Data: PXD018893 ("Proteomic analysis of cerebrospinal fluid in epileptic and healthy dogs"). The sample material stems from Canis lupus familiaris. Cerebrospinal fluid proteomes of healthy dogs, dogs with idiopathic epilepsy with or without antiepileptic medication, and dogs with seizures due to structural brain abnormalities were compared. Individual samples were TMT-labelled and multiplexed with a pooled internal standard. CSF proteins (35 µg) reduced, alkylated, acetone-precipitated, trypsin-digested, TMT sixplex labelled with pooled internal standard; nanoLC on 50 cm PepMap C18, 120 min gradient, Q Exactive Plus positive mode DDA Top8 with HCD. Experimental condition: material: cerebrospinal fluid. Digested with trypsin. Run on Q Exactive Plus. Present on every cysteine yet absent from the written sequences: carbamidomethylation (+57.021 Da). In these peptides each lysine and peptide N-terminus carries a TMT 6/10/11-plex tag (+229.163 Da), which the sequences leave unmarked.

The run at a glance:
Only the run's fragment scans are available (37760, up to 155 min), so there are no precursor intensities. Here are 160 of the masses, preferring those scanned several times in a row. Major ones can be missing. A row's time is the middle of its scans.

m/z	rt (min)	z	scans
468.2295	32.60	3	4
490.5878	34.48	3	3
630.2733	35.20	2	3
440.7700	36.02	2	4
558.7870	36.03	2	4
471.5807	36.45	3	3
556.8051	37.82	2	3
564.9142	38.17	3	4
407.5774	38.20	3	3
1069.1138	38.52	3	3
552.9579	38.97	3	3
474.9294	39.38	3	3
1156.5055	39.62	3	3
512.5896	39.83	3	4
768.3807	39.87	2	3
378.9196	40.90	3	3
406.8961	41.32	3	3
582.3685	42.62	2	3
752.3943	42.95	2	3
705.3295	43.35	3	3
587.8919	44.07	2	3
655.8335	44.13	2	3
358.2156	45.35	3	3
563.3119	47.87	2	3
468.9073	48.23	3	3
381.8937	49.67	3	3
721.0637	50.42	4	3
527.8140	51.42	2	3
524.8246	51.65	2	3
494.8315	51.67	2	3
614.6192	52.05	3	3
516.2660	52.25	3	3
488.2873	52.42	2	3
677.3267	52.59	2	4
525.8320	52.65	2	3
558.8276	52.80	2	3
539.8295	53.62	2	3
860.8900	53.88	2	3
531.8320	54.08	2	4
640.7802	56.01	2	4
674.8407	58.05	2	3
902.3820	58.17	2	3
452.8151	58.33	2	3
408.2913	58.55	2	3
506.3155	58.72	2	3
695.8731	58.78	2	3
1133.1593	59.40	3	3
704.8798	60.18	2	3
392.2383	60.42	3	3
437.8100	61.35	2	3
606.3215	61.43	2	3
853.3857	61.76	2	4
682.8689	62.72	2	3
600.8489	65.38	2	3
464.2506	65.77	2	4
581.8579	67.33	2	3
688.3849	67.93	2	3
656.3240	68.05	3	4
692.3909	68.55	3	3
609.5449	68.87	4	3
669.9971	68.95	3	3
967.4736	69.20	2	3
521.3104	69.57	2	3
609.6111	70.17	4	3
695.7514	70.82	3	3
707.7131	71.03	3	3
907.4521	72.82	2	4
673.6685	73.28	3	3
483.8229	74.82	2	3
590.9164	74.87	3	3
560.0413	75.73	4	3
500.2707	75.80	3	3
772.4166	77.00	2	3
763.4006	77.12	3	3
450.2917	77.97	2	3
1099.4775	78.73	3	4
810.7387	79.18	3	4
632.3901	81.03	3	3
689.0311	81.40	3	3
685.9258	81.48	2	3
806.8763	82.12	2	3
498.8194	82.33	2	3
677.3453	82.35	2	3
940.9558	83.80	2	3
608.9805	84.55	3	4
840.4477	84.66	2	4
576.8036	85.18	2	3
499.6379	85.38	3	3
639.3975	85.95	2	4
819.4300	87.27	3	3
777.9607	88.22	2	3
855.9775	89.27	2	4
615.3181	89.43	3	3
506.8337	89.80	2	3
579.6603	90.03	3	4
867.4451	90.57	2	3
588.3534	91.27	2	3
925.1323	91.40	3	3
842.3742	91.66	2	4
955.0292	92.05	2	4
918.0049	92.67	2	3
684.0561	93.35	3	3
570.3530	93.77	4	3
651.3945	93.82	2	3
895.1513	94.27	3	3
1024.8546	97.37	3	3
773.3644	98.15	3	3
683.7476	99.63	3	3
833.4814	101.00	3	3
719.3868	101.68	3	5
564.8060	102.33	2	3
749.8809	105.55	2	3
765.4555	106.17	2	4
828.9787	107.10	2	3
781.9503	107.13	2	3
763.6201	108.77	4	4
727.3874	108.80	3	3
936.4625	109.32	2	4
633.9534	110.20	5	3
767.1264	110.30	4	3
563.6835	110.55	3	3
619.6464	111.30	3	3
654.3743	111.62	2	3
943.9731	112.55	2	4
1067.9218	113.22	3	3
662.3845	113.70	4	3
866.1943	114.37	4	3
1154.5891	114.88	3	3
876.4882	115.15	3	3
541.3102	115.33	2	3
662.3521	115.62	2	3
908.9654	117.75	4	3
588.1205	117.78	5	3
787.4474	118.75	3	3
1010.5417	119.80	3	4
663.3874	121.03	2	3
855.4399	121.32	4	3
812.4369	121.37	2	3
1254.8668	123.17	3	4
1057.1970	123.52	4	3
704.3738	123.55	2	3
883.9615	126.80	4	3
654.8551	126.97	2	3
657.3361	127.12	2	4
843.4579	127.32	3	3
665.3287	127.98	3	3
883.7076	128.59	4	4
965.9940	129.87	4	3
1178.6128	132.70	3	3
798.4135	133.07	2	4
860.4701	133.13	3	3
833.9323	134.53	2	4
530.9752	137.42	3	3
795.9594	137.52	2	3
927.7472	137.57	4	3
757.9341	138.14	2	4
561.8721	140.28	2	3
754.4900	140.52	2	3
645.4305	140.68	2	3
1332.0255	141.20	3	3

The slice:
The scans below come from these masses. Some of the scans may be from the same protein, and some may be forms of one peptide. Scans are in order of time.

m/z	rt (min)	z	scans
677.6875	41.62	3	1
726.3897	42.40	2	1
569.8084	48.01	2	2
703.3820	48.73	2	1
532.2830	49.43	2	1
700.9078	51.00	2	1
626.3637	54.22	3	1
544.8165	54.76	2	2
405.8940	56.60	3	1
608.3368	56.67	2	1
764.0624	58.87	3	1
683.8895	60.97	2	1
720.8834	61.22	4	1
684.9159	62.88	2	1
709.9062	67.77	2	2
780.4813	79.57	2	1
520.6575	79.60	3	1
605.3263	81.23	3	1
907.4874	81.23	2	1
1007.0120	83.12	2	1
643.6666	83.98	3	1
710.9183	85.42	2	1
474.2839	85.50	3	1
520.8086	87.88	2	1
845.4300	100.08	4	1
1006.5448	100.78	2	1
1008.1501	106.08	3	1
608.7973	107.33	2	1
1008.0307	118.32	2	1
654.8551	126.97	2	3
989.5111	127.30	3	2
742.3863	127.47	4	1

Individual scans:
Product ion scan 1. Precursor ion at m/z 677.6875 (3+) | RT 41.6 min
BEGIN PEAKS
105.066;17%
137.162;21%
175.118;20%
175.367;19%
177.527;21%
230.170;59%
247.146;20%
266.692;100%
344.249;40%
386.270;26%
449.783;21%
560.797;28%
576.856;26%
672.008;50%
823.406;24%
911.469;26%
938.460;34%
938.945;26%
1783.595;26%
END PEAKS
Peak identities: none made
Top candidate: not identified

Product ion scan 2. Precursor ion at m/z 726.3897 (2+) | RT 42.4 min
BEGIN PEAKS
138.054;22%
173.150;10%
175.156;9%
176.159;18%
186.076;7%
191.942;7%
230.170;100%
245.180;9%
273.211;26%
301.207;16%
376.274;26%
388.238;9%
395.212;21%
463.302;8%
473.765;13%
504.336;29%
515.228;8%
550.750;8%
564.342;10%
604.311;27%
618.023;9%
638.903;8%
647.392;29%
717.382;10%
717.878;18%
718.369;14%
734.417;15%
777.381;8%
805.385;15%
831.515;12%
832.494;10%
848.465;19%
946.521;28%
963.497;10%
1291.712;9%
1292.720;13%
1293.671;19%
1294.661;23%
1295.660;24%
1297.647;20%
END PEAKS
Peak identities: 376.274 y1 +K | 463.302 y2 +S | 647.392 y4 +PS | 734.417 y5 +S | 848.465 y6 +N | 963.497 y7 +D | 301.207 b1 +A | 388.238 b2 +S | 604.311 b4 +TD | 805.385 b6 +NS | 273.211 a1 | 717.382 parent-H2O++ | 717.878 parent-NH3++ | 230.170 cleaved tag
Top candidate: ASTDNSPSSK
Confidence: high, 99%
From: Neuromodulin (GAP43, A0A8P0SFM9)

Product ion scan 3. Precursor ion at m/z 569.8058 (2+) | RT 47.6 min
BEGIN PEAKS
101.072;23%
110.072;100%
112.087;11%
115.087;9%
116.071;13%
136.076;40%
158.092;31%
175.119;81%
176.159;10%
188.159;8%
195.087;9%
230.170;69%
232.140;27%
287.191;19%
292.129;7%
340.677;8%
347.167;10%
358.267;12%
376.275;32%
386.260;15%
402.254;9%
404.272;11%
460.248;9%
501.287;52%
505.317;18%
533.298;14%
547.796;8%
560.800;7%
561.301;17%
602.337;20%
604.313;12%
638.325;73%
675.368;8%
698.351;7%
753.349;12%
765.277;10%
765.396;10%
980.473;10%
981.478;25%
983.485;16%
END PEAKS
Peak identities: 175.119 y1 +R | 638.325 y5 | 753.349 y6 +N(deam) | 287.191 b1 +G | 386.260 b2 +V | 501.287 b3 +N(deam) | 602.337 b4 +T | 765.396 b5 +Y | 158.092 y1-NH3 | 358.267 a2 | 560.800 parent-H2O++ | 292.129 internal YQ | 101.072 imm Q | 112.087 imm R-NH3 | 136.076 imm Y | 230.170 cleaved tag
Top candidate: GVN(deam)TYQAR
Confidence: high, 99%
From: Complement C1r subcomponent (A0A8C0Z4Z5)

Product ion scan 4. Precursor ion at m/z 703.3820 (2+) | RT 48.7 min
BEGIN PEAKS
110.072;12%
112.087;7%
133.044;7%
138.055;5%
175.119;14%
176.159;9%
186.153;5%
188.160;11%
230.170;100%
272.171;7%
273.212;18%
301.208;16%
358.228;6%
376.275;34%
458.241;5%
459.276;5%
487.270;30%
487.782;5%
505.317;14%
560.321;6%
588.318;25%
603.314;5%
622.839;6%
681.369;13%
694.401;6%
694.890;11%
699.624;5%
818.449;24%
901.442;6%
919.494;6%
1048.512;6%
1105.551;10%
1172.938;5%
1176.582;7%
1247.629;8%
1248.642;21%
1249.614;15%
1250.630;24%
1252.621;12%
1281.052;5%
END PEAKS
Peak identities: 376.275 y1 +K | 505.317 y2 +E | 818.449 y5 +PSE | 919.494 y6 +T | 1105.551 y8 +GE | 301.208 b1 +A | 358.228 b2 +G | 487.270 b3 +E | 588.318 b4 +T | 901.442 b7 +PSE | 273.212 a1 | 459.276 a3 | 560.321 a4 | 230.170 cleaved tag
Top candidate: AGETPSEEK
Confidence: high, 99%
From: Neuromodulin (GAP43, A0A8P0SFM9)

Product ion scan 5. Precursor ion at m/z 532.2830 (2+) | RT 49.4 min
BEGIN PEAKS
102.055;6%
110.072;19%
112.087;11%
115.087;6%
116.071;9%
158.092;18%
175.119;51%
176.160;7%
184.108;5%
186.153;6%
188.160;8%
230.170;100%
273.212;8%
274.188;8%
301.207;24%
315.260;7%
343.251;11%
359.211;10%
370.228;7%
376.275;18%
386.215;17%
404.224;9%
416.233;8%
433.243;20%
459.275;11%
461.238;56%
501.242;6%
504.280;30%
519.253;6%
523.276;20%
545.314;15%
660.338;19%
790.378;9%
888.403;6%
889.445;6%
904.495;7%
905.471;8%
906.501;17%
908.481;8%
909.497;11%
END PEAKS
Peak identities: none made
Top candidate: none found

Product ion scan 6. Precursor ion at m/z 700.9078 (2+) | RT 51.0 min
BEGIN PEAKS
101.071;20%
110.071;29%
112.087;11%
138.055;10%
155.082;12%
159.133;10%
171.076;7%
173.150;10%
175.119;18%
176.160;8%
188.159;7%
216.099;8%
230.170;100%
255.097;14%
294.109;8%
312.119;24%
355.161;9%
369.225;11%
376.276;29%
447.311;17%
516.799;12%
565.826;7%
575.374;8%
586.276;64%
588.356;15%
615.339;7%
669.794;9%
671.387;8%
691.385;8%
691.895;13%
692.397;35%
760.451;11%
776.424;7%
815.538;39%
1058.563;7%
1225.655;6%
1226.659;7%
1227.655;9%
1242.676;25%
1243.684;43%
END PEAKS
Peak identities: 175.119 y1 +R | 369.225 y3 +PP | 586.276 y5 +CG | 1058.563 y7 +KD | 815.538 b3 +IKD | 516.799 b5++ +CG | 691.895 parent-H2O++ | 692.397 parent-NH3++ | 112.087 imm R-NH3 | 230.170 cleaved tag
Top candidate: IKDCGPPR
Confidence: fairly high, 90%
From: Complement C1r subcomponent (A0A8C0Z4Z5)

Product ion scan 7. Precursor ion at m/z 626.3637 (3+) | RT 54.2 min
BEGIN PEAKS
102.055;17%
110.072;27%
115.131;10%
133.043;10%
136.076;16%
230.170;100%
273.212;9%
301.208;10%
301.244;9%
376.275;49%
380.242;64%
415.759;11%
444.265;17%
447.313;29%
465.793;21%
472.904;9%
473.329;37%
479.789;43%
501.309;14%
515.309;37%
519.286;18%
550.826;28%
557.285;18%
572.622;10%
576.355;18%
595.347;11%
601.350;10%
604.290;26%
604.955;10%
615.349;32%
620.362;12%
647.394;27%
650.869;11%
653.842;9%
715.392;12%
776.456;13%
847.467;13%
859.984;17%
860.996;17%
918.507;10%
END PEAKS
Peak identities: 376.275 y1 +K | 447.313 y2 +A | 576.355 y3 +E | 647.394 y4 +A | 847.467 y6 +AE | 918.507 y7 +A | 380.242 b3++ +KGD | 415.759 b4++ +A | 479.789 b5++ +Q | 515.309 b6++ +A | 550.826 b7++ +A | 615.349 b8++ +E | 650.869 b9++ +A | 715.392 b10++ +E | 102.055 imm E | 230.170 cleaved tag
Top candidate: KGDAQAAEAEAK as its M+1 isotope
Confidence: high, 99%
From: Neuromodulin (GAP43, A0A8P0SFM9)

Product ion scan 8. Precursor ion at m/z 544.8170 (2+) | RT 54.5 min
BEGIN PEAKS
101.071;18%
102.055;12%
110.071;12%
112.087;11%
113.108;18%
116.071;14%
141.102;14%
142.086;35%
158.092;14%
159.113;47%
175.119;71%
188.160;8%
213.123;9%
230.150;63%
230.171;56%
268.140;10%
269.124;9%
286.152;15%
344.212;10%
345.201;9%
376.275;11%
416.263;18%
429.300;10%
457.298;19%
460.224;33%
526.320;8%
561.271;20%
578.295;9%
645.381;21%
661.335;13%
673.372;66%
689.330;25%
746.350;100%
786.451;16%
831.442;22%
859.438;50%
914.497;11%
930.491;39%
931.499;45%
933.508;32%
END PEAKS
Peak identities: 175.119 y1 +R | 416.263 y3 +IQ | 344.212 b2 +GG | 457.298 b3 +I | 673.372 b5 +SE | 786.451 b6 +I | 914.497 b7 +Q | 158.092 y1-NH3 | 286.152 y2-NH3 | 526.320 b4-H2O | 429.300 a3 | 101.071 imm Q | 102.055 imm E | 112.087 imm R-NH3 | 230.171 cleaved tag
Top candidate: GGISEIQR
Confidence: high, 98%
From: Complement C1r subcomponent (A0A8C0Z4Z5)

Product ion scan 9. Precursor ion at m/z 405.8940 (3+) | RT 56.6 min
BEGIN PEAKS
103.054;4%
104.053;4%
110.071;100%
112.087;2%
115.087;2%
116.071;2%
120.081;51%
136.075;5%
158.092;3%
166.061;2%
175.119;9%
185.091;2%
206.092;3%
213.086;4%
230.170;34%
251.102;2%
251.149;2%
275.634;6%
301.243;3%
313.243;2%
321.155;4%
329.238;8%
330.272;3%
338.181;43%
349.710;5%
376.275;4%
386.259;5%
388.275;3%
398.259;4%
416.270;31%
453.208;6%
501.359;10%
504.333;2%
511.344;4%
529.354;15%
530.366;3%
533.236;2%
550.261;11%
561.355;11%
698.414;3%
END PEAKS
Peak identities: 175.119 y1 +R | 338.181 y2 +Y | 453.208 y3 +D | 550.261 y4 +P | 275.634 y4++ | 329.238 b1 +V | 416.270 b2 +S | 529.354 b3 +I | 158.092 y1-NH3 | 321.155 y2-NH3 | 533.236 y4-NH3 | 398.259 b2-H2O | 511.344 b3-H2O | 301.243 a1 | 388.275 a2 | 501.359 a3 | 185.091 internal PD-CO | 213.086 internal PD | 251.149 internal IH | 110.071 imm H | 112.087 imm R-NH3 | 136.075 imm Y | 230.170 cleaved tag
Top candidate: VSIHPDYR
Confidence: high, 99%
From: Complement C1r subcomponent (A0A8C0Z4Z5)

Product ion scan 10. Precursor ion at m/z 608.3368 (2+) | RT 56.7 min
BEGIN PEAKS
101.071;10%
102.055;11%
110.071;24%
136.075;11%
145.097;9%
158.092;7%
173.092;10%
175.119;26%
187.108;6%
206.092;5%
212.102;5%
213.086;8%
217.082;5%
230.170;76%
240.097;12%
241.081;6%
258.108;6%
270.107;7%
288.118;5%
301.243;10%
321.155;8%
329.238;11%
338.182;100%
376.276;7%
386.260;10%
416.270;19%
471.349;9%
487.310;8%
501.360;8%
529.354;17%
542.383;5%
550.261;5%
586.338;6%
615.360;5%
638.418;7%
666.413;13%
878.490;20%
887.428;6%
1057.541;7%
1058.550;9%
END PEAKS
The same neutral mass as scan 9, in a different charge state and at about the same time. Shared peaks include that scan's b1, b2, b3, y1, y2 and y4.
Peak identities: 175.119 y1 +R | 338.182 y2 +Y | 550.261 y4 +PD | 887.428 y7 +SIH | 329.238 b1 +V | 416.270 b2 +S | 529.354 b3 +I | 666.413 b4 +H | 878.490 b6 +PD | 158.092 y1-NH3 | 321.155 y2-NH3 | 301.243 a1 | 501.360 a3 | 638.418 a4 | 213.086 internal PD | 110.071 imm H | 136.075 imm Y | 230.170 cleaved tag
Top candidate: VSIHPDYR
Confidence: high, 99%
From: Complement C1r subcomponent (A0A8C0Z4Z5)

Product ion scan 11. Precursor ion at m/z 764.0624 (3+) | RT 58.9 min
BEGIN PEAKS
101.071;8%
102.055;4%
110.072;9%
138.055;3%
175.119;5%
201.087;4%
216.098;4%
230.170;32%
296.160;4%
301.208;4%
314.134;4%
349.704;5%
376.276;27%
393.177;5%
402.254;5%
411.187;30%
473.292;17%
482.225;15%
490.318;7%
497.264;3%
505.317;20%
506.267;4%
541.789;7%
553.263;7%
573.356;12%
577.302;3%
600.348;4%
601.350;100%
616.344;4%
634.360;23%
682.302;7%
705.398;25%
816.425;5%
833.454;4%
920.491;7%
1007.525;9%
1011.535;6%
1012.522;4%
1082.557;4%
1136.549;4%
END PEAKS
Peak identities: 376.276 y1 +K | 505.317 y2 +E | 634.360 y3 +E | 705.398 y4 +A | 833.454 y5 +Q | 920.491 y6 +S | 1007.525 y7 +S | 1136.549 y8 +E | 301.208 b1 +A | 402.254 b2 +T | 473.292 b3 +A | 601.350 b4 +Q | 1011.535 b8 | 1082.557 b9 +A | 616.344 y3-H2O | 816.425 y5-NH3 | 573.356 a4 | 201.087 internal AE | 216.098 internal SQ | 296.160 internal PPT | 314.134 internal PTD | 411.187 internal PPTD | 482.225 internal PPTDA | 553.263 internal PPTDAA | 101.071 imm Q | 102.055 imm E | 230.170 cleaved tag
Top candidate: ATAQPPTDAAESSQAEEK as its M+1 isotope
Confidence: high, 99%
From: Neuromodulin (GAP43, A0A8P0SFM9)

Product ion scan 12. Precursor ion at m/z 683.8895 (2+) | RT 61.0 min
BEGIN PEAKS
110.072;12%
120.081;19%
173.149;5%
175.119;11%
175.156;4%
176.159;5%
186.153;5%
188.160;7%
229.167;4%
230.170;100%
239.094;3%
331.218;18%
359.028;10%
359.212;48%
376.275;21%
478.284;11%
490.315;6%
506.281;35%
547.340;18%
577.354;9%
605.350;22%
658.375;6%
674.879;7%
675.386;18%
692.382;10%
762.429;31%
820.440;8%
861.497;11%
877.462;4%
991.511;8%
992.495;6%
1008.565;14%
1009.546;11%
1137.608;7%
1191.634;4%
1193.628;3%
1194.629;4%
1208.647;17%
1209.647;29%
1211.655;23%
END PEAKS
Peak identities: 376.275 y1 +K | 490.315 y2 +N | 547.340 y3 +G | 762.429 y5 +SQ | 861.497 y6 +V | 1008.565 y7 +F | 359.212 b1 +E | 506.281 b2 +F | 605.350 b3 +V | 692.382 b4 +S | 820.440 b5 +Q | 877.462 b6 +G | 991.511 b7 +N | 658.375 y4-NH3 | 331.218 a1 | 478.284 a2 | 577.354 a3 | 674.879 parent-H2O++ | 120.081 imm F | 230.170 cleaved tag
Top candidate: EFVSQGNK
Confidence: high, 99%
From: Complement C1r subcomponent (A0A8C0Z4Z5)

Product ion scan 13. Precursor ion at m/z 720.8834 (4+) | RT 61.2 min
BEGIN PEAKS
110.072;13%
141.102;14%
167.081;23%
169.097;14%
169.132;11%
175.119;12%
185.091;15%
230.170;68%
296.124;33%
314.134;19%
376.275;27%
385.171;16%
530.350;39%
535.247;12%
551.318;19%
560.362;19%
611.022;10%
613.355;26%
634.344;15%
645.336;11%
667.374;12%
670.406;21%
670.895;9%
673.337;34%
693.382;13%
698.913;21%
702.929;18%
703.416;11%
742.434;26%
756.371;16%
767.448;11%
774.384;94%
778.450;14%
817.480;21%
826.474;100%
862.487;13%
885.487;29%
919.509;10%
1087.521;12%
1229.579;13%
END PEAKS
Peak identities: 376.275 y1 +K | 530.350 y3 +PG | 885.487 y6 +PEE | 670.406 y8++ +PK | 698.913 y9++ +G | 742.434 y10++ +S | 826.474 y12++ +PA | 551.318 y12+++ | 673.337 b5 | 774.384 b6 +T | 1229.579 b11 | 756.371 b6-H2O | 645.336 a5 | 141.102 internal AP-CO | 167.081 internal PS-H2O | 169.097 internal AP | 185.091 internal PS | 296.124 internal PSE-H2O | 314.134 internal PSE | 385.171 internal PSEA | 230.170 cleaved tag
Top candidate: EGEGATPSEAAPASGPKPEEPGK
Confidence: fairly high, 90%
From: Neuromodulin (GAP43, A0A8P0SFM9)

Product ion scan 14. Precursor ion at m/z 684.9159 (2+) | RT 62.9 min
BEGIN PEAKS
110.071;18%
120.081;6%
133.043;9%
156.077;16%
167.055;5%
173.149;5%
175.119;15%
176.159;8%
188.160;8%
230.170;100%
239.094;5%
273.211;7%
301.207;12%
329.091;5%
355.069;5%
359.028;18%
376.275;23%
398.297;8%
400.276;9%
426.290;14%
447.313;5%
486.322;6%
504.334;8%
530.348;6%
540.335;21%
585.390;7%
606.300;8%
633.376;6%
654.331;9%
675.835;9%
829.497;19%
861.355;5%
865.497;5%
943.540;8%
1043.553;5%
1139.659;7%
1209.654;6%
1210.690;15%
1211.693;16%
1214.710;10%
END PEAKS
Peak identities: 376.275 y1 +K | 504.334 y2 +Q | 633.376 y3 +E | 829.497 y5 +PV | 943.540 y6 +N | 426.290 b2 +PV | 540.335 b3 +N | 865.497 b6 +PVE | 486.322 y2-H2O | 398.297 a2 | 230.170 cleaved tag
Top candidate: PVNPVEQK
Confidence: high, 99%
From: Complement C1r subcomponent (A0A8C0Z4Z5)

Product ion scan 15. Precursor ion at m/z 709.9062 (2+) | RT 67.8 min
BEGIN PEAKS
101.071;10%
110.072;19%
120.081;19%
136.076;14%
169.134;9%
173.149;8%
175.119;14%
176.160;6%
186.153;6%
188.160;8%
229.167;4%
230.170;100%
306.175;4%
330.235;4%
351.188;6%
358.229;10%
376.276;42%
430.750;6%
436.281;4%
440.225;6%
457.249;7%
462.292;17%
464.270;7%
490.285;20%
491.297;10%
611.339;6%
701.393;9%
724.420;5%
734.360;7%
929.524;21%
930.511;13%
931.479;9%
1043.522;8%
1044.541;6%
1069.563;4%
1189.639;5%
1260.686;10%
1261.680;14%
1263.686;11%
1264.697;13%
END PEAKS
Peak identities: 376.276 y1 +K | 491.297 y2 +D | 929.524 y6 | 490.285 b2 +PY | 701.393 b4 +PN | 1043.522 b7 +NLD | 462.292 a2 | 136.076 imm Y | 230.170 cleaved tag
Top candidate: PYPNNLDK
Confidence: fairly high, 95%
From: Complement C1r subcomponent (A0A8C0Z4Z5)

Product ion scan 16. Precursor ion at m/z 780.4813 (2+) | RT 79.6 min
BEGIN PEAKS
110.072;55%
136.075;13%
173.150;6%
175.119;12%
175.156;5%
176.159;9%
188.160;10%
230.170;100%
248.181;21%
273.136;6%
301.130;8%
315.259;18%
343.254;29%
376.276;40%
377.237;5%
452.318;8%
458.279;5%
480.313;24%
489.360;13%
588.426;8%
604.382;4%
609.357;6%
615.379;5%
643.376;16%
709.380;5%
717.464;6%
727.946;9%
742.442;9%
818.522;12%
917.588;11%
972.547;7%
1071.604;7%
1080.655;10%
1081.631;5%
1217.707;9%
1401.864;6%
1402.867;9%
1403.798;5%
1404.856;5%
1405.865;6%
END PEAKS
Peak identities: 376.276 y1 +K | 489.360 y2 +I | 588.426 y3 +V | 717.464 y4 +E | 818.522 y5 +T | 917.588 y6 +V | 1080.655 y7 +Y | 1217.707 y8 +H | 609.357 y8++ | 343.254 b1 +L | 480.313 b2 +H | 643.376 b3 +Y | 742.442 b4 +V | 1071.604 b7 +TEV | 315.259 a1 | 452.318 a2 | 615.379 a3 | 273.136 internal HY-CO | 301.130 internal HY | 110.072 imm H | 136.075 imm Y | 230.170 cleaved tag
Top candidate: LHYVTEVIK
Confidence: high, 99%
From: Complement C1r subcomponent (A0A8C0Z4Z5)

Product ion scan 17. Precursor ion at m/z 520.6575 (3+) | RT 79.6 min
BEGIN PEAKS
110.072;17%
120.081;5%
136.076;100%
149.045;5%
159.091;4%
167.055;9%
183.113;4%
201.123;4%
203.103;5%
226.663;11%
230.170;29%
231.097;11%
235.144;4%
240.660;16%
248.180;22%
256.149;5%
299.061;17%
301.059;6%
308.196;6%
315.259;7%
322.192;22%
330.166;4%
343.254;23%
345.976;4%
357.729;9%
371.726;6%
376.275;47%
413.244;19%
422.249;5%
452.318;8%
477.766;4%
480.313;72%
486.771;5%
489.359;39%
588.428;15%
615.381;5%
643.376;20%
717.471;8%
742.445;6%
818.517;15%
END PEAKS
The same neutral mass as scan 16, at another charge and at about the same time. The peaks in common include scan 16's b2, b3, b4, y1, y2, y3, y4 and y5.
Peak identities: 376.275 y1 +K | 489.359 y2 +I | 588.428 y3 +V | 717.471 y4 +E | 818.517 y5 +T | 343.254 b1 +L | 480.313 b2 +H | 240.660 b2++ | 643.376 b3 +Y | 322.192 b3++ | 742.445 b4 +V | 371.726 b4++ | 422.249 b5++ +T | 486.771 b6++ +E | 413.244 b5-H2O++ | 477.766 b6-H2O++ | 315.259 a1 | 452.318 a2 | 615.381 a3 | 183.113 internal VT-H2O | 201.123 internal VT | 203.103 internal TE-CO | 231.097 internal TE | 330.166 internal VTE | 110.072 imm H | 136.076 imm Y | 230.170 cleaved tag
Top candidate: LHYVTEVIK
Confidence: high, 99%
From: Complement C1r subcomponent (A0A8C0Z4Z5)

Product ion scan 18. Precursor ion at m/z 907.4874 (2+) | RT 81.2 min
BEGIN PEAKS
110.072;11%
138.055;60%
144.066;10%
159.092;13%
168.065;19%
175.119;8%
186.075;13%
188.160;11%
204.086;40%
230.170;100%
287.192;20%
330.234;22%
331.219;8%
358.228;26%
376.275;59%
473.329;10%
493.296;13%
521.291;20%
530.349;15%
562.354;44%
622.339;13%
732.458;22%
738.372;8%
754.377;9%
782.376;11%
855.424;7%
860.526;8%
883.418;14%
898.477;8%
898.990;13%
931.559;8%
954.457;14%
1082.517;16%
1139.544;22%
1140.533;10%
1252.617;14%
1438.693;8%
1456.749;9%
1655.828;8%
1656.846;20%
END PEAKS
Peak identities: 376.275 y1 +K | 562.354 y2 +W | 732.458 y4 +GI | 860.526 y5 +Q | 931.559 y6 +A | 1456.749 y10 | 287.192 b1 +G | 358.228 b2 +A | 521.291 b3 +Y | 622.339 b4 +T | 782.376 b5 +C | 883.418 b6 +T | 954.457 b7 +A | 1082.517 b8 +Q | 1139.544 b9 +G | 1252.617 b10 +I | 1438.693 b11 +W | 330.234 a2 | 493.296 a3 | 754.377 a5 | 855.424 a6 | 898.477 parent-H2O++ | 159.092 imm W | 230.170 cleaved tag
Top candidate: GAYTCTAQGIWK
Confidence: high, 99%
From: Complement C1r subcomponent (A0A8C0Z4Z5)

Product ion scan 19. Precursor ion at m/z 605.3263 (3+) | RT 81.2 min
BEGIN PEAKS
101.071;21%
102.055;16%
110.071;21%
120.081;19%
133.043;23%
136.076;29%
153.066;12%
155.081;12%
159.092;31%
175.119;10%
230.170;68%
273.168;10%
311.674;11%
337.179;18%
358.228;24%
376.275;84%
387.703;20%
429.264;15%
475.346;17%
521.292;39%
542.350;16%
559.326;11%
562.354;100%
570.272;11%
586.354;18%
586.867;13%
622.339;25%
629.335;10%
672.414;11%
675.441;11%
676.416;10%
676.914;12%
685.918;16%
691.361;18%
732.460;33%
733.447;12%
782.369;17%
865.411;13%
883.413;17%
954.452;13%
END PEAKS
The same neutral mass as scan 18, in a different charge state and at about the same time. The peaks in common include that scan's b3, b4, b5, b6, b7, y1, y2 and y4.
Peak identities: 376.275 y1 +K | 562.354 y2 +W | 675.441 y3 +I | 732.460 y4 +G | 358.228 b2 +GA | 521.292 b3 +Y | 622.339 b4 +T | 782.369 b5 +C | 883.413 b6 +T | 954.452 b7 +A | 273.168 y2-NH3++ | 865.411 b6-H2O | 101.071 imm Q | 133.043 imm C(cam) | 136.076 imm Y | 159.092 imm W | 230.170 cleaved tag
Top candidate: GAYTCTAQGIWK
Confidence: high, 99%
From: Complement C1r subcomponent (A0A8C0Z4Z5)

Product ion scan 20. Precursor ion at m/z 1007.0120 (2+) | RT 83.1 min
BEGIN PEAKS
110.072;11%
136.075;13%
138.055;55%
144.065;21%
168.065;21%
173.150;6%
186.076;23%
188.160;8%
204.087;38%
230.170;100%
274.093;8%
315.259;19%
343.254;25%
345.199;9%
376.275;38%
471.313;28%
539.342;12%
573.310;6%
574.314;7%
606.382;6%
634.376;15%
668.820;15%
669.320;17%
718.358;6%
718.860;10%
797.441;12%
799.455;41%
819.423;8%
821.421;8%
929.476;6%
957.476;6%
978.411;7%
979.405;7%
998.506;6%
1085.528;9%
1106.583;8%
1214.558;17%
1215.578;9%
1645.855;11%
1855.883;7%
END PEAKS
Peak identities: 376.275 y1 +K | 539.342 y2 +Y | 799.455 y4 +PY | 343.254 b1 +I | 471.313 b2 +Q | 634.376 b3 +Y | 797.441 b4 +Y | 957.476 b5 +C | 1085.528 b6 +Q | 315.259 a1 | 606.382 a3 | 929.476 a5 | 998.506 parent-NH3++ | 136.075 imm Y | 230.170 cleaved tag
Top candidate: IQYYCQEPYYK
Confidence: high, 99%
From: Complement C1r subcomponent (A0A8C0Z4Z5)

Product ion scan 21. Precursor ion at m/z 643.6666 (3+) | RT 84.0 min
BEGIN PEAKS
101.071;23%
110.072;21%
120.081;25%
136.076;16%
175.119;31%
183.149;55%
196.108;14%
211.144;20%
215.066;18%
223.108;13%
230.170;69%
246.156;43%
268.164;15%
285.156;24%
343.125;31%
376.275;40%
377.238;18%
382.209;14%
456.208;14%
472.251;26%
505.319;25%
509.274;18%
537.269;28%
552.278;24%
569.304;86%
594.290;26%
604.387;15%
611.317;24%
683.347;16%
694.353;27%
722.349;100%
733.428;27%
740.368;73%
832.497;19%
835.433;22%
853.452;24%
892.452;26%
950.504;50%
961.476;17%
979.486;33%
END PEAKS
Peak identities: 175.119 y1 +R | 246.156 y2 +A | 472.251 y4 +PE | 569.304 y5 +P | 285.156 y5++ | 683.347 y6 +N | 740.368 y7 +G | 853.452 y8 +L | 950.504 y9 +P | 377.238 b1 +F | 537.269 b2 +C | 594.290 b3 +G | 722.349 b4 +Q | 835.433 b5 +L | 892.452 b6 +G | 979.486 b7 +S | 552.278 y5-NH3 | 961.476 b7-H2O | 509.274 a2 | 694.353 a4 | 183.149 internal PL-CO | 211.144 internal PL | 268.164 internal PLG | 382.209 internal PLGN | 101.071 imm Q | 120.081 imm F | 230.170 cleaved tag
Top candidate: FCGQLGSPLGNPPEAR
Confidence: high, 99%
From: Complement C1r subcomponent (A0A8C0Z4Z5)

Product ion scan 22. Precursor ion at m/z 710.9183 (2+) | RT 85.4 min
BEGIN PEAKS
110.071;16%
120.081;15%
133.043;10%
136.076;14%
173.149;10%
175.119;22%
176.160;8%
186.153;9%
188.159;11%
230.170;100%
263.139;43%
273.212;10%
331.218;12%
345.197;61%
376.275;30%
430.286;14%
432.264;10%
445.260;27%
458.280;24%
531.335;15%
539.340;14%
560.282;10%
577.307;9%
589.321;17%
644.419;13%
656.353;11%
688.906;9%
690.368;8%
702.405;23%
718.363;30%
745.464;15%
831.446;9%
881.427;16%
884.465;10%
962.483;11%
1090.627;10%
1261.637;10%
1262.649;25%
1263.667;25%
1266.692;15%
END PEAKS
Peak identities: 175.119 y1 +R | 577.307 y5 | 1090.627 y10 | 331.218 b1 +T | 432.264 b2 +T | 531.335 b3 +V | 644.419 b4 +I | 745.464 b5 +T | 560.282 y5-NH3 | 702.405 parent-NH3++ | 120.081 imm F | 230.170 cleaved tag
Top candidate: TTVITVPTGFR
Confidence: high, 99%
From: Complement C1r subcomponent (A0A8C0Z4Z5)
Looks chimeric with: DIMEYYK, charge 2, m/z 710.39; its peaks: 376.275 y1 | 458.280 b2 | 539.340 y2 | 589.321 b3 | 718.363 b4 | 831.446 y4 | 881.427 b5 | 962.483 y5

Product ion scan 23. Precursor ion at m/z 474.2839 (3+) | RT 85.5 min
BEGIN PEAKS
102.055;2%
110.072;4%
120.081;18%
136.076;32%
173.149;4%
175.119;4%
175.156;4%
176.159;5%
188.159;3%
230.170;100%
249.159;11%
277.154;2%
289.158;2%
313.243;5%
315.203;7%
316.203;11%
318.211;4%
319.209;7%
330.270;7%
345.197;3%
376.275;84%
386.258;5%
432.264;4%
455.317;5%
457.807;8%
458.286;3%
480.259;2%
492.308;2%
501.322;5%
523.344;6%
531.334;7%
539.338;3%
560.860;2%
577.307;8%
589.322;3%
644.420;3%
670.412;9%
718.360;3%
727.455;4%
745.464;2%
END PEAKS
Same neutral mass as scan 22, in a different charge state and at about the same time. Recurring here: that scan's b2, b3, b4, b5, y1 and y5.
Peak identities: 175.119 y1 +R | 480.259 y4 +TGF | 577.307 y5 +P | 289.158 y5++ | 432.264 b2 +TT | 531.334 b3 +V | 644.420 b4 +I | 745.464 b5 +T | 727.455 b5-H2O | 120.081 imm F | 230.170 cleaved tag
Top candidate: TTVITVPTGFR
Confidence: fairly high, 90%
From: Complement C1r subcomponent (A0A8C0Z4Z5)

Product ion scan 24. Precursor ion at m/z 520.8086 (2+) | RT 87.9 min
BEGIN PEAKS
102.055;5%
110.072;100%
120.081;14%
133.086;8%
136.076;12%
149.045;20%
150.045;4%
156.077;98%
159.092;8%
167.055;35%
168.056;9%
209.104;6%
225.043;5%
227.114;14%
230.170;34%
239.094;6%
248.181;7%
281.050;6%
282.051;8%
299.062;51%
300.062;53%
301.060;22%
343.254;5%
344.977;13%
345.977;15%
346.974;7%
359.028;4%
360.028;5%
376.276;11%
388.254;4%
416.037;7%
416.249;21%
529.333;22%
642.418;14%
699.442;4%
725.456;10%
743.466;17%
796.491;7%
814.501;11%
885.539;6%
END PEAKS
Peak identities: 156.077 y1 +H | 227.114 y2 +A | 416.249 b1 +W | 529.333 b2 +L | 642.418 b3 +L | 743.466 b4 +T | 814.501 b5 +A | 885.539 b6 +A | 209.104 y2-H2O | 725.456 b4-H2O | 796.491 b5-H2O | 388.254 a1 | 110.072 imm H | 159.092 imm W | 230.170 cleaved tag
Top candidate: WLLTAAH
Confidence: low, 50%
Lower-ranked matches: WILTAAH (low, 50%)
Mass alone cannot separate the I and L versions.
From: Complement C1r subcomponent (A0A8C0Z4Z5)

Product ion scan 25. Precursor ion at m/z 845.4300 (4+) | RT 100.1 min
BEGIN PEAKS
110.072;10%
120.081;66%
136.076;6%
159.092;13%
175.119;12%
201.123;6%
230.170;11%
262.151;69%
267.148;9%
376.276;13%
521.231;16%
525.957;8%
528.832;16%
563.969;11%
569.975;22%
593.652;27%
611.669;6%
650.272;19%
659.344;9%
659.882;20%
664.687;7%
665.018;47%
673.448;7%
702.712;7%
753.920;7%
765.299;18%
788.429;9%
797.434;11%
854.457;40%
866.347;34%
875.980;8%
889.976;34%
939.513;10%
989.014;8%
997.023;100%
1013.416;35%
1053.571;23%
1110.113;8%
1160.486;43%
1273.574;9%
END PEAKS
Peak identities: 175.119 y1 +R | 262.151 y2 +S | 521.231 y5 +SGD | 650.272 y6 +E | 765.299 y7 +D | 866.347 y8 +T | 1013.416 y9 +F | 1160.486 y10 +F | 1273.574 y11 +L | 528.832 b5++ | 659.882 b7++ +FD | 753.920 b9++ +TS | 797.434 b10++ +S | 854.457 b11++ +N | 569.975 b11+++ | 889.976 b12++ +A | 593.652 b12+++ | 939.513 b13++ +V | 997.023 b14++ +D | 665.018 b14+++ | 1053.571 b15++ +L | 702.712 b15+++ | 1110.113 b16++ +L | 788.429 b10-H2O++ | 120.081 imm F | 230.170 cleaved tag
Top candidate: KRPTDFDTSSNAVDLLFFTDESGDSR
Confidence: high, 99%
From: Complement C1r subcomponent (A0A8C0Z4Z5)

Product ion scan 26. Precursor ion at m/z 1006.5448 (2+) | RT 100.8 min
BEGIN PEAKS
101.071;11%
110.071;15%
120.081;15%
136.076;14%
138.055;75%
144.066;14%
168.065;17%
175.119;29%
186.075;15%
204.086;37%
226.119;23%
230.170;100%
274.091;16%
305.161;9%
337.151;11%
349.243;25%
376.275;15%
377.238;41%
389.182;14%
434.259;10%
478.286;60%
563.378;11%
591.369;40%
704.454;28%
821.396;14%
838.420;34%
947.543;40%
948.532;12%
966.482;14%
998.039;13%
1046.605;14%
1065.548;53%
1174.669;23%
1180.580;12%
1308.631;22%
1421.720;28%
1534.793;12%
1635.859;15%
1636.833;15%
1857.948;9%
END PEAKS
Peak identities: 175.119 y1 +R | 838.420 y6 | 966.482 y7 +Q | 1065.548 y8 +V | 1180.580 y9 +D | 1308.631 y10 +Q | 1421.720 y11 +I | 1534.793 y12 +I | 1635.859 y13 +T | 377.238 b1 +F | 478.286 b2 +T | 591.369 b3 +I | 704.454 b4 +I | 947.543 b6 +QD | 1046.605 b7 +V | 1174.669 b8 +Q | 305.161 y2-NH3 | 821.396 y6-NH3 | 349.243 a1 | 563.378 a3 | 998.039 parent-NH3++ | 226.119 internal QP | 389.182 internal PQY | 101.071 imm Q | 120.081 imm F | 136.076 imm Y | 230.170 cleaved tag
Top candidate: FTIIQDVQPQYQFR
Confidence: high, 99%
From: Complement C1r subcomponent (A0A8C0Z4Z5)

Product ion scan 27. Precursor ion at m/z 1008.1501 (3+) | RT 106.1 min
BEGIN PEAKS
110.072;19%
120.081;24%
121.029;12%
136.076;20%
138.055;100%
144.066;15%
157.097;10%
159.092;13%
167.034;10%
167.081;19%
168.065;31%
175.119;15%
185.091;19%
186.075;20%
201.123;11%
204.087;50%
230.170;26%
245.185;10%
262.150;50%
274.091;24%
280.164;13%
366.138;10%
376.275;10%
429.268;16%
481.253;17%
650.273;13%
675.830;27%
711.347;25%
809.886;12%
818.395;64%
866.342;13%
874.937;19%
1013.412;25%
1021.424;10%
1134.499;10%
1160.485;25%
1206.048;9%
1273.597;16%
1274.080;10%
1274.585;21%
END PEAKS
Peak identities: 175.119 y1 +R | 262.150 y2 +S | 650.273 y6 | 866.342 y8 +TD | 1013.412 y9 +F | 1160.485 y10 +F | 481.253 b6++ | 675.830 b10++ | 711.347 b11++ +A | 818.395 b13++ +VD | 874.937 b14++ +L | 809.886 b13-NH3++ | 120.081 imm F | 230.170 cleaved tag
Top candidate: RPTDFDTSSNAVDLLFFTDESGDSR as its M+1 isotope
Confidence: fairly high, 90%
From: Complement C1r subcomponent (A0A8C0Z4Z5)

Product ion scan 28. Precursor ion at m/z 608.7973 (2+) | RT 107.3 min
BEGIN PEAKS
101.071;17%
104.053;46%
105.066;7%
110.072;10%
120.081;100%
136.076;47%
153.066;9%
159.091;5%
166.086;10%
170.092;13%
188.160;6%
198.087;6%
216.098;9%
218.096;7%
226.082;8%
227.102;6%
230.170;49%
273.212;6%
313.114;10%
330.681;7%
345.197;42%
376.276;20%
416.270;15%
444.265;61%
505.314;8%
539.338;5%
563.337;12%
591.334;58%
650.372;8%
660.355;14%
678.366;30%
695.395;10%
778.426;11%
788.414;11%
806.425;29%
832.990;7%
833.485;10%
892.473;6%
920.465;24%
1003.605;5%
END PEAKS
Peak identities: 166.086 y1 +F | 345.197 b1 +D | 444.265 b2 +V | 591.334 b3 +F | 678.366 b4 +S | 806.425 b5 +Q | 920.465 b6 +N | 660.355 b4-H2O | 788.414 b5-H2O | 416.270 a2 | 563.337 a3 | 650.372 a4 | 778.426 a5 | 892.473 a6 | 198.087 internal SQ-H2O | 216.098 internal SQ | 101.071 imm Q | 104.053 imm M | 120.081 imm F | 230.170 cleaved tag
Top candidate: DVFSQNMF
Confidence: high, 99%
From: Complement C1r subcomponent (A0A8C0Z4Z5)

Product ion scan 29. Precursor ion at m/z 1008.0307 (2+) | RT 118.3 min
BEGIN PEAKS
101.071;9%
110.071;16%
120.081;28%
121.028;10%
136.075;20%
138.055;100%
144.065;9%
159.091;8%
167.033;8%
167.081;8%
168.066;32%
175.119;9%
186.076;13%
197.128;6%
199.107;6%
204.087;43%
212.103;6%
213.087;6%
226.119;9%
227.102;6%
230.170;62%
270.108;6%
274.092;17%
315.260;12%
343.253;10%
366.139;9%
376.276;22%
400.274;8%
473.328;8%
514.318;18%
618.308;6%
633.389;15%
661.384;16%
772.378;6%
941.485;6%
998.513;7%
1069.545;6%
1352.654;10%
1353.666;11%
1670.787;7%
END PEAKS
Peak identities: 175.119 y1 +R | 941.485 y8 | 1069.545 y9 +Q | 1352.654 y11 +PW | 1670.787 y14 +GNF | 343.253 b1 +L | 400.274 b2 +G | 514.318 b3 +N | 661.384 b4 +F | 315.260 a1 | 633.389 a4 | 998.513 parent-NH3++ | 101.071 imm Q | 120.081 imm F | 136.075 imm Y | 159.091 imm W | 230.170 cleaved tag | 1353.666 y11 isotope
Top candidate: LGNFPWQAFTNIYGR as its M+2 isotope
Confidence: high, 99%
From: Complement C1r subcomponent (A0A8C0Z4Z5)

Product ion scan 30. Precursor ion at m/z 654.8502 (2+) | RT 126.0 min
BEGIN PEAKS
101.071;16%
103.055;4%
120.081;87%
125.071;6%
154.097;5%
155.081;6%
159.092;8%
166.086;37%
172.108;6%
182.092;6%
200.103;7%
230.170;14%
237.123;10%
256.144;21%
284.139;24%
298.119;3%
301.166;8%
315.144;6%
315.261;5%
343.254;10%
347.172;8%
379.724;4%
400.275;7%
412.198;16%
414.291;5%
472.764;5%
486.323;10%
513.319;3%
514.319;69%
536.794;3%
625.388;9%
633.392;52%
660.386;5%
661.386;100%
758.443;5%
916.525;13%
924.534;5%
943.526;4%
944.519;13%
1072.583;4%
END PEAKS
Peak identities: 166.086 y1 +F | 237.123 y2 +A | 343.254 b1 +L | 400.275 b2 +G | 514.319 b3 +N | 661.386 b4 +F | 758.443 b5 +P | 944.519 b6 +W | 1072.583 b7 +Q | 347.172 y3-H2O | 315.261 a1 | 486.323 a3 | 633.392 a4 | 916.525 a6 | 172.108 internal QA-CO | 200.103 internal QA | 256.144 internal PW-CO | 284.139 internal PW | 315.144 internal WQ | 412.198 internal PWQ | 101.071 imm Q | 120.081 imm F | 159.092 imm W | 230.170 cleaved tag
Top candidate: LGNFPWQAF
Confidence: high, 99%
From: Complement C1r subcomponent (A0A8C0Z4Z5)

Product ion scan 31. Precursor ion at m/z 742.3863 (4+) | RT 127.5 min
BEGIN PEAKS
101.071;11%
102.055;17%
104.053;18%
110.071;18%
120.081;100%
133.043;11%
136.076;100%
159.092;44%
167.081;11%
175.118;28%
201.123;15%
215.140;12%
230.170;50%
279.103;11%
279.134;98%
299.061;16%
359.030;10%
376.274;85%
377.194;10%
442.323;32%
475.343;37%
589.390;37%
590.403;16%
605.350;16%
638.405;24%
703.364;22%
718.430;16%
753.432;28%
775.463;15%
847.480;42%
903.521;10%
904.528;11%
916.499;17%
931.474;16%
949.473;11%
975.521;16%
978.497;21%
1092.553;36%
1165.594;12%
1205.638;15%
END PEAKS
Peak identities: 376.274 y1 +K | 475.343 y2 +V | 638.405 y3 +Y | 753.432 y4 +D | 916.499 y5 +Y | 442.323 b2 +LV | 589.390 b3 +F | 775.463 b4 +W | 903.521 b5 +Q | 101.071 imm Q | 102.055 imm E | 120.081 imm F | 133.043 imm C(cam) | 136.076 imm Y | 159.092 imm W | 230.170 cleaved tag
Top candidate: LVFWQFDLEPSEGCLYDYVK
Confidence: fairly high, 90%
From: Complement C1r subcomponent (A0A8C0Z4Z5)

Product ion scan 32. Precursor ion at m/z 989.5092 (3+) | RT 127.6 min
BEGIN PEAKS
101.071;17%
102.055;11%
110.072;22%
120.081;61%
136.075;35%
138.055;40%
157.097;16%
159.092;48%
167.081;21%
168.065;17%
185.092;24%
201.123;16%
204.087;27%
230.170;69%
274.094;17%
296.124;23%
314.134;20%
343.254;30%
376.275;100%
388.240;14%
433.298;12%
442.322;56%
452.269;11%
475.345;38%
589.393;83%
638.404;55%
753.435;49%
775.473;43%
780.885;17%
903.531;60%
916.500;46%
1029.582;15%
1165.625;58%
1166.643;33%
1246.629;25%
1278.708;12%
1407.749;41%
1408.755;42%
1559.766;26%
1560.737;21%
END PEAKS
Same neutral mass as scan 31, at another charge and at about the same time. The peaks in common include scan 31's b3, b4, b5, y1, y2, y3, y4 and y5.
Peak identities: 376.275 y1 +K | 475.345 y2 +V | 638.404 y3 +Y | 753.435 y4 +D | 916.500 y5 +Y | 1029.582 y6 +L | 1246.629 y8 +GC | 1559.766 y11 +PSE | 343.254 b1 +L | 442.322 b2 +V | 589.393 b3 +F | 775.473 b4 +W | 903.531 b5 +Q | 1165.625 b7 +FD | 1278.708 b8 +L | 1407.749 b9 +E | 157.097 internal PS-CO | 167.081 internal PS-H2O | 185.092 internal PS | 296.124 internal EPS-H2O | 314.134 internal EPS | 101.071 imm Q | 102.055 imm E | 120.081 imm F | 136.075 imm Y | 159.092 imm W | 230.170 cleaved tag | 1408.755 b9 isotope
Top candidate: LVFWQFDLEPSEGCLYDYVK
Confidence: high, 99%
From: Complement C1r subcomponent (A0A8C0Z4Z5)

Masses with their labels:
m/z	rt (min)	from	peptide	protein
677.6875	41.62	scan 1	unknown	-
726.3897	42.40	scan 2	ASTDNSPSSK	GAP43
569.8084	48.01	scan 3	GVN(deam)TYQAR	Complement C1r subcomponent (A0A8C0Z4Z5)
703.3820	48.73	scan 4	AGETPSEEK	GAP43
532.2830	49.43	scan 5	unknown	-
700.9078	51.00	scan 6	IKDCGPPR	Complement C1r subcomponent (A0A8C0Z4Z5)
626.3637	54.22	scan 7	KGDAQAAEAEAK as its M+1 isotope	GAP43
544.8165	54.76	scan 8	GGISEIQR	Complement C1r subcomponent (A0A8C0Z4Z5)
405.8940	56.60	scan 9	VSIHPDYR	Complement C1r subcomponent (A0A8C0Z4Z5)
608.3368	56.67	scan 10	VSIHPDYR	Complement C1r subcomponent (A0A8C0Z4Z5)
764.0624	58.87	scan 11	ATAQPPTDAAESSQAEEK as its M+1 isotope	GAP43
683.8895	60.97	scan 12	EFVSQGNK	Complement C1r subcomponent (A0A8C0Z4Z5)
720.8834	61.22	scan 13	EGEGATPSEAAPASGPKPEEPGK	GAP43
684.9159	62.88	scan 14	PVNPVEQK	Complement C1r subcomponent (A0A8C0Z4Z5)
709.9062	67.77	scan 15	PYPNNLDK	Complement C1r subcomponent (A0A8C0Z4Z5)
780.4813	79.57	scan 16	LHYVTEVIK	Complement C1r subcomponent (A0A8C0Z4Z5)
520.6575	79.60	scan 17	LHYVTEVIK	Complement C1r subcomponent (A0A8C0Z4Z5)
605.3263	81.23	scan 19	GAYTCTAQGIWK	Complement C1r subcomponent (A0A8C0Z4Z5)
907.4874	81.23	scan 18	GAYTCTAQGIWK	Complement C1r subcomponent (A0A8C0Z4Z5)
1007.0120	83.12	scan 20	IQYYCQEPYYK	Complement C1r subcomponent (A0A8C0Z4Z5)
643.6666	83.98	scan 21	FCGQLGSPLGNPPEAR	Complement C1r subcomponent (A0A8C0Z4Z5)
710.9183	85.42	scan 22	TTVITVPTGFR	Complement C1r subcomponent (A0A8C0Z4Z5)
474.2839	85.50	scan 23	TTVITVPTGFR	Complement C1r subcomponent (A0A8C0Z4Z5)
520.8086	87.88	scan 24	WLLTAAH (I or L uncertain)	Complement C1r subcomponent (A0A8C0Z4Z5)
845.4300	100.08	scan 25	KRPTDFDTSSNAVDLLFFTDESGDSR	Complement C1r subcomponent (A0A8C0Z4Z5)
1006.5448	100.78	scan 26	FTIIQDVQPQYQFR	Complement C1r subcomponent (A0A8C0Z4Z5)
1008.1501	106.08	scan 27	RPTDFDTSSNAVDLLFFTDESGDSR as its M+1 isotope	Complement C1r subcomponent (A0A8C0Z4Z5)
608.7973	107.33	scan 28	DVFSQNMF	Complement C1r subcomponent (A0A8C0Z4Z5)
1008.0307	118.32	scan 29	LGNFPWQAFTNIYGR as its M+2 isotope	Complement C1r subcomponent (A0A8C0Z4Z5)
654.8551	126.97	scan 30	LGNFPWQAF	Complement C1r subcomponent (A0A8C0Z4Z5)
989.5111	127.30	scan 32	LVFWQFDLEPSEGCLYDYVK	Complement C1r subcomponent (A0A8C0Z4Z5)
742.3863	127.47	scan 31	LVFWQFDLEPSEGCLYDYVK	Complement C1r subcomponent (A0A8C0Z4Z5)

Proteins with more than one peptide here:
- Scans 2, 4, 7, 11 and 13: 5 peptides of Neuromodulin (GAP43, A0A8P0SFM9). These scans cover residues 104-115, 130-161, 197-206 and 244-261 of its 331 residues.
- Scans 3, 6, 8, 9, 10, 12, 14, 15, 16, 17, 18, 19, 20, 21, 22, 23, 24, 25, 26, 27, 28, 29, 30, 31 and 32: 20 peptides of Complement C1r subcomponent (A0A8C0Z4Z5). These scans cover residues 112-130, 133-152, 163-186, 346-371, 375-383, 393-406, 448-455, 469-487, 492-511, 529-536, 547-561, 571-577, 615-622 and 706-713 of its 780 residues.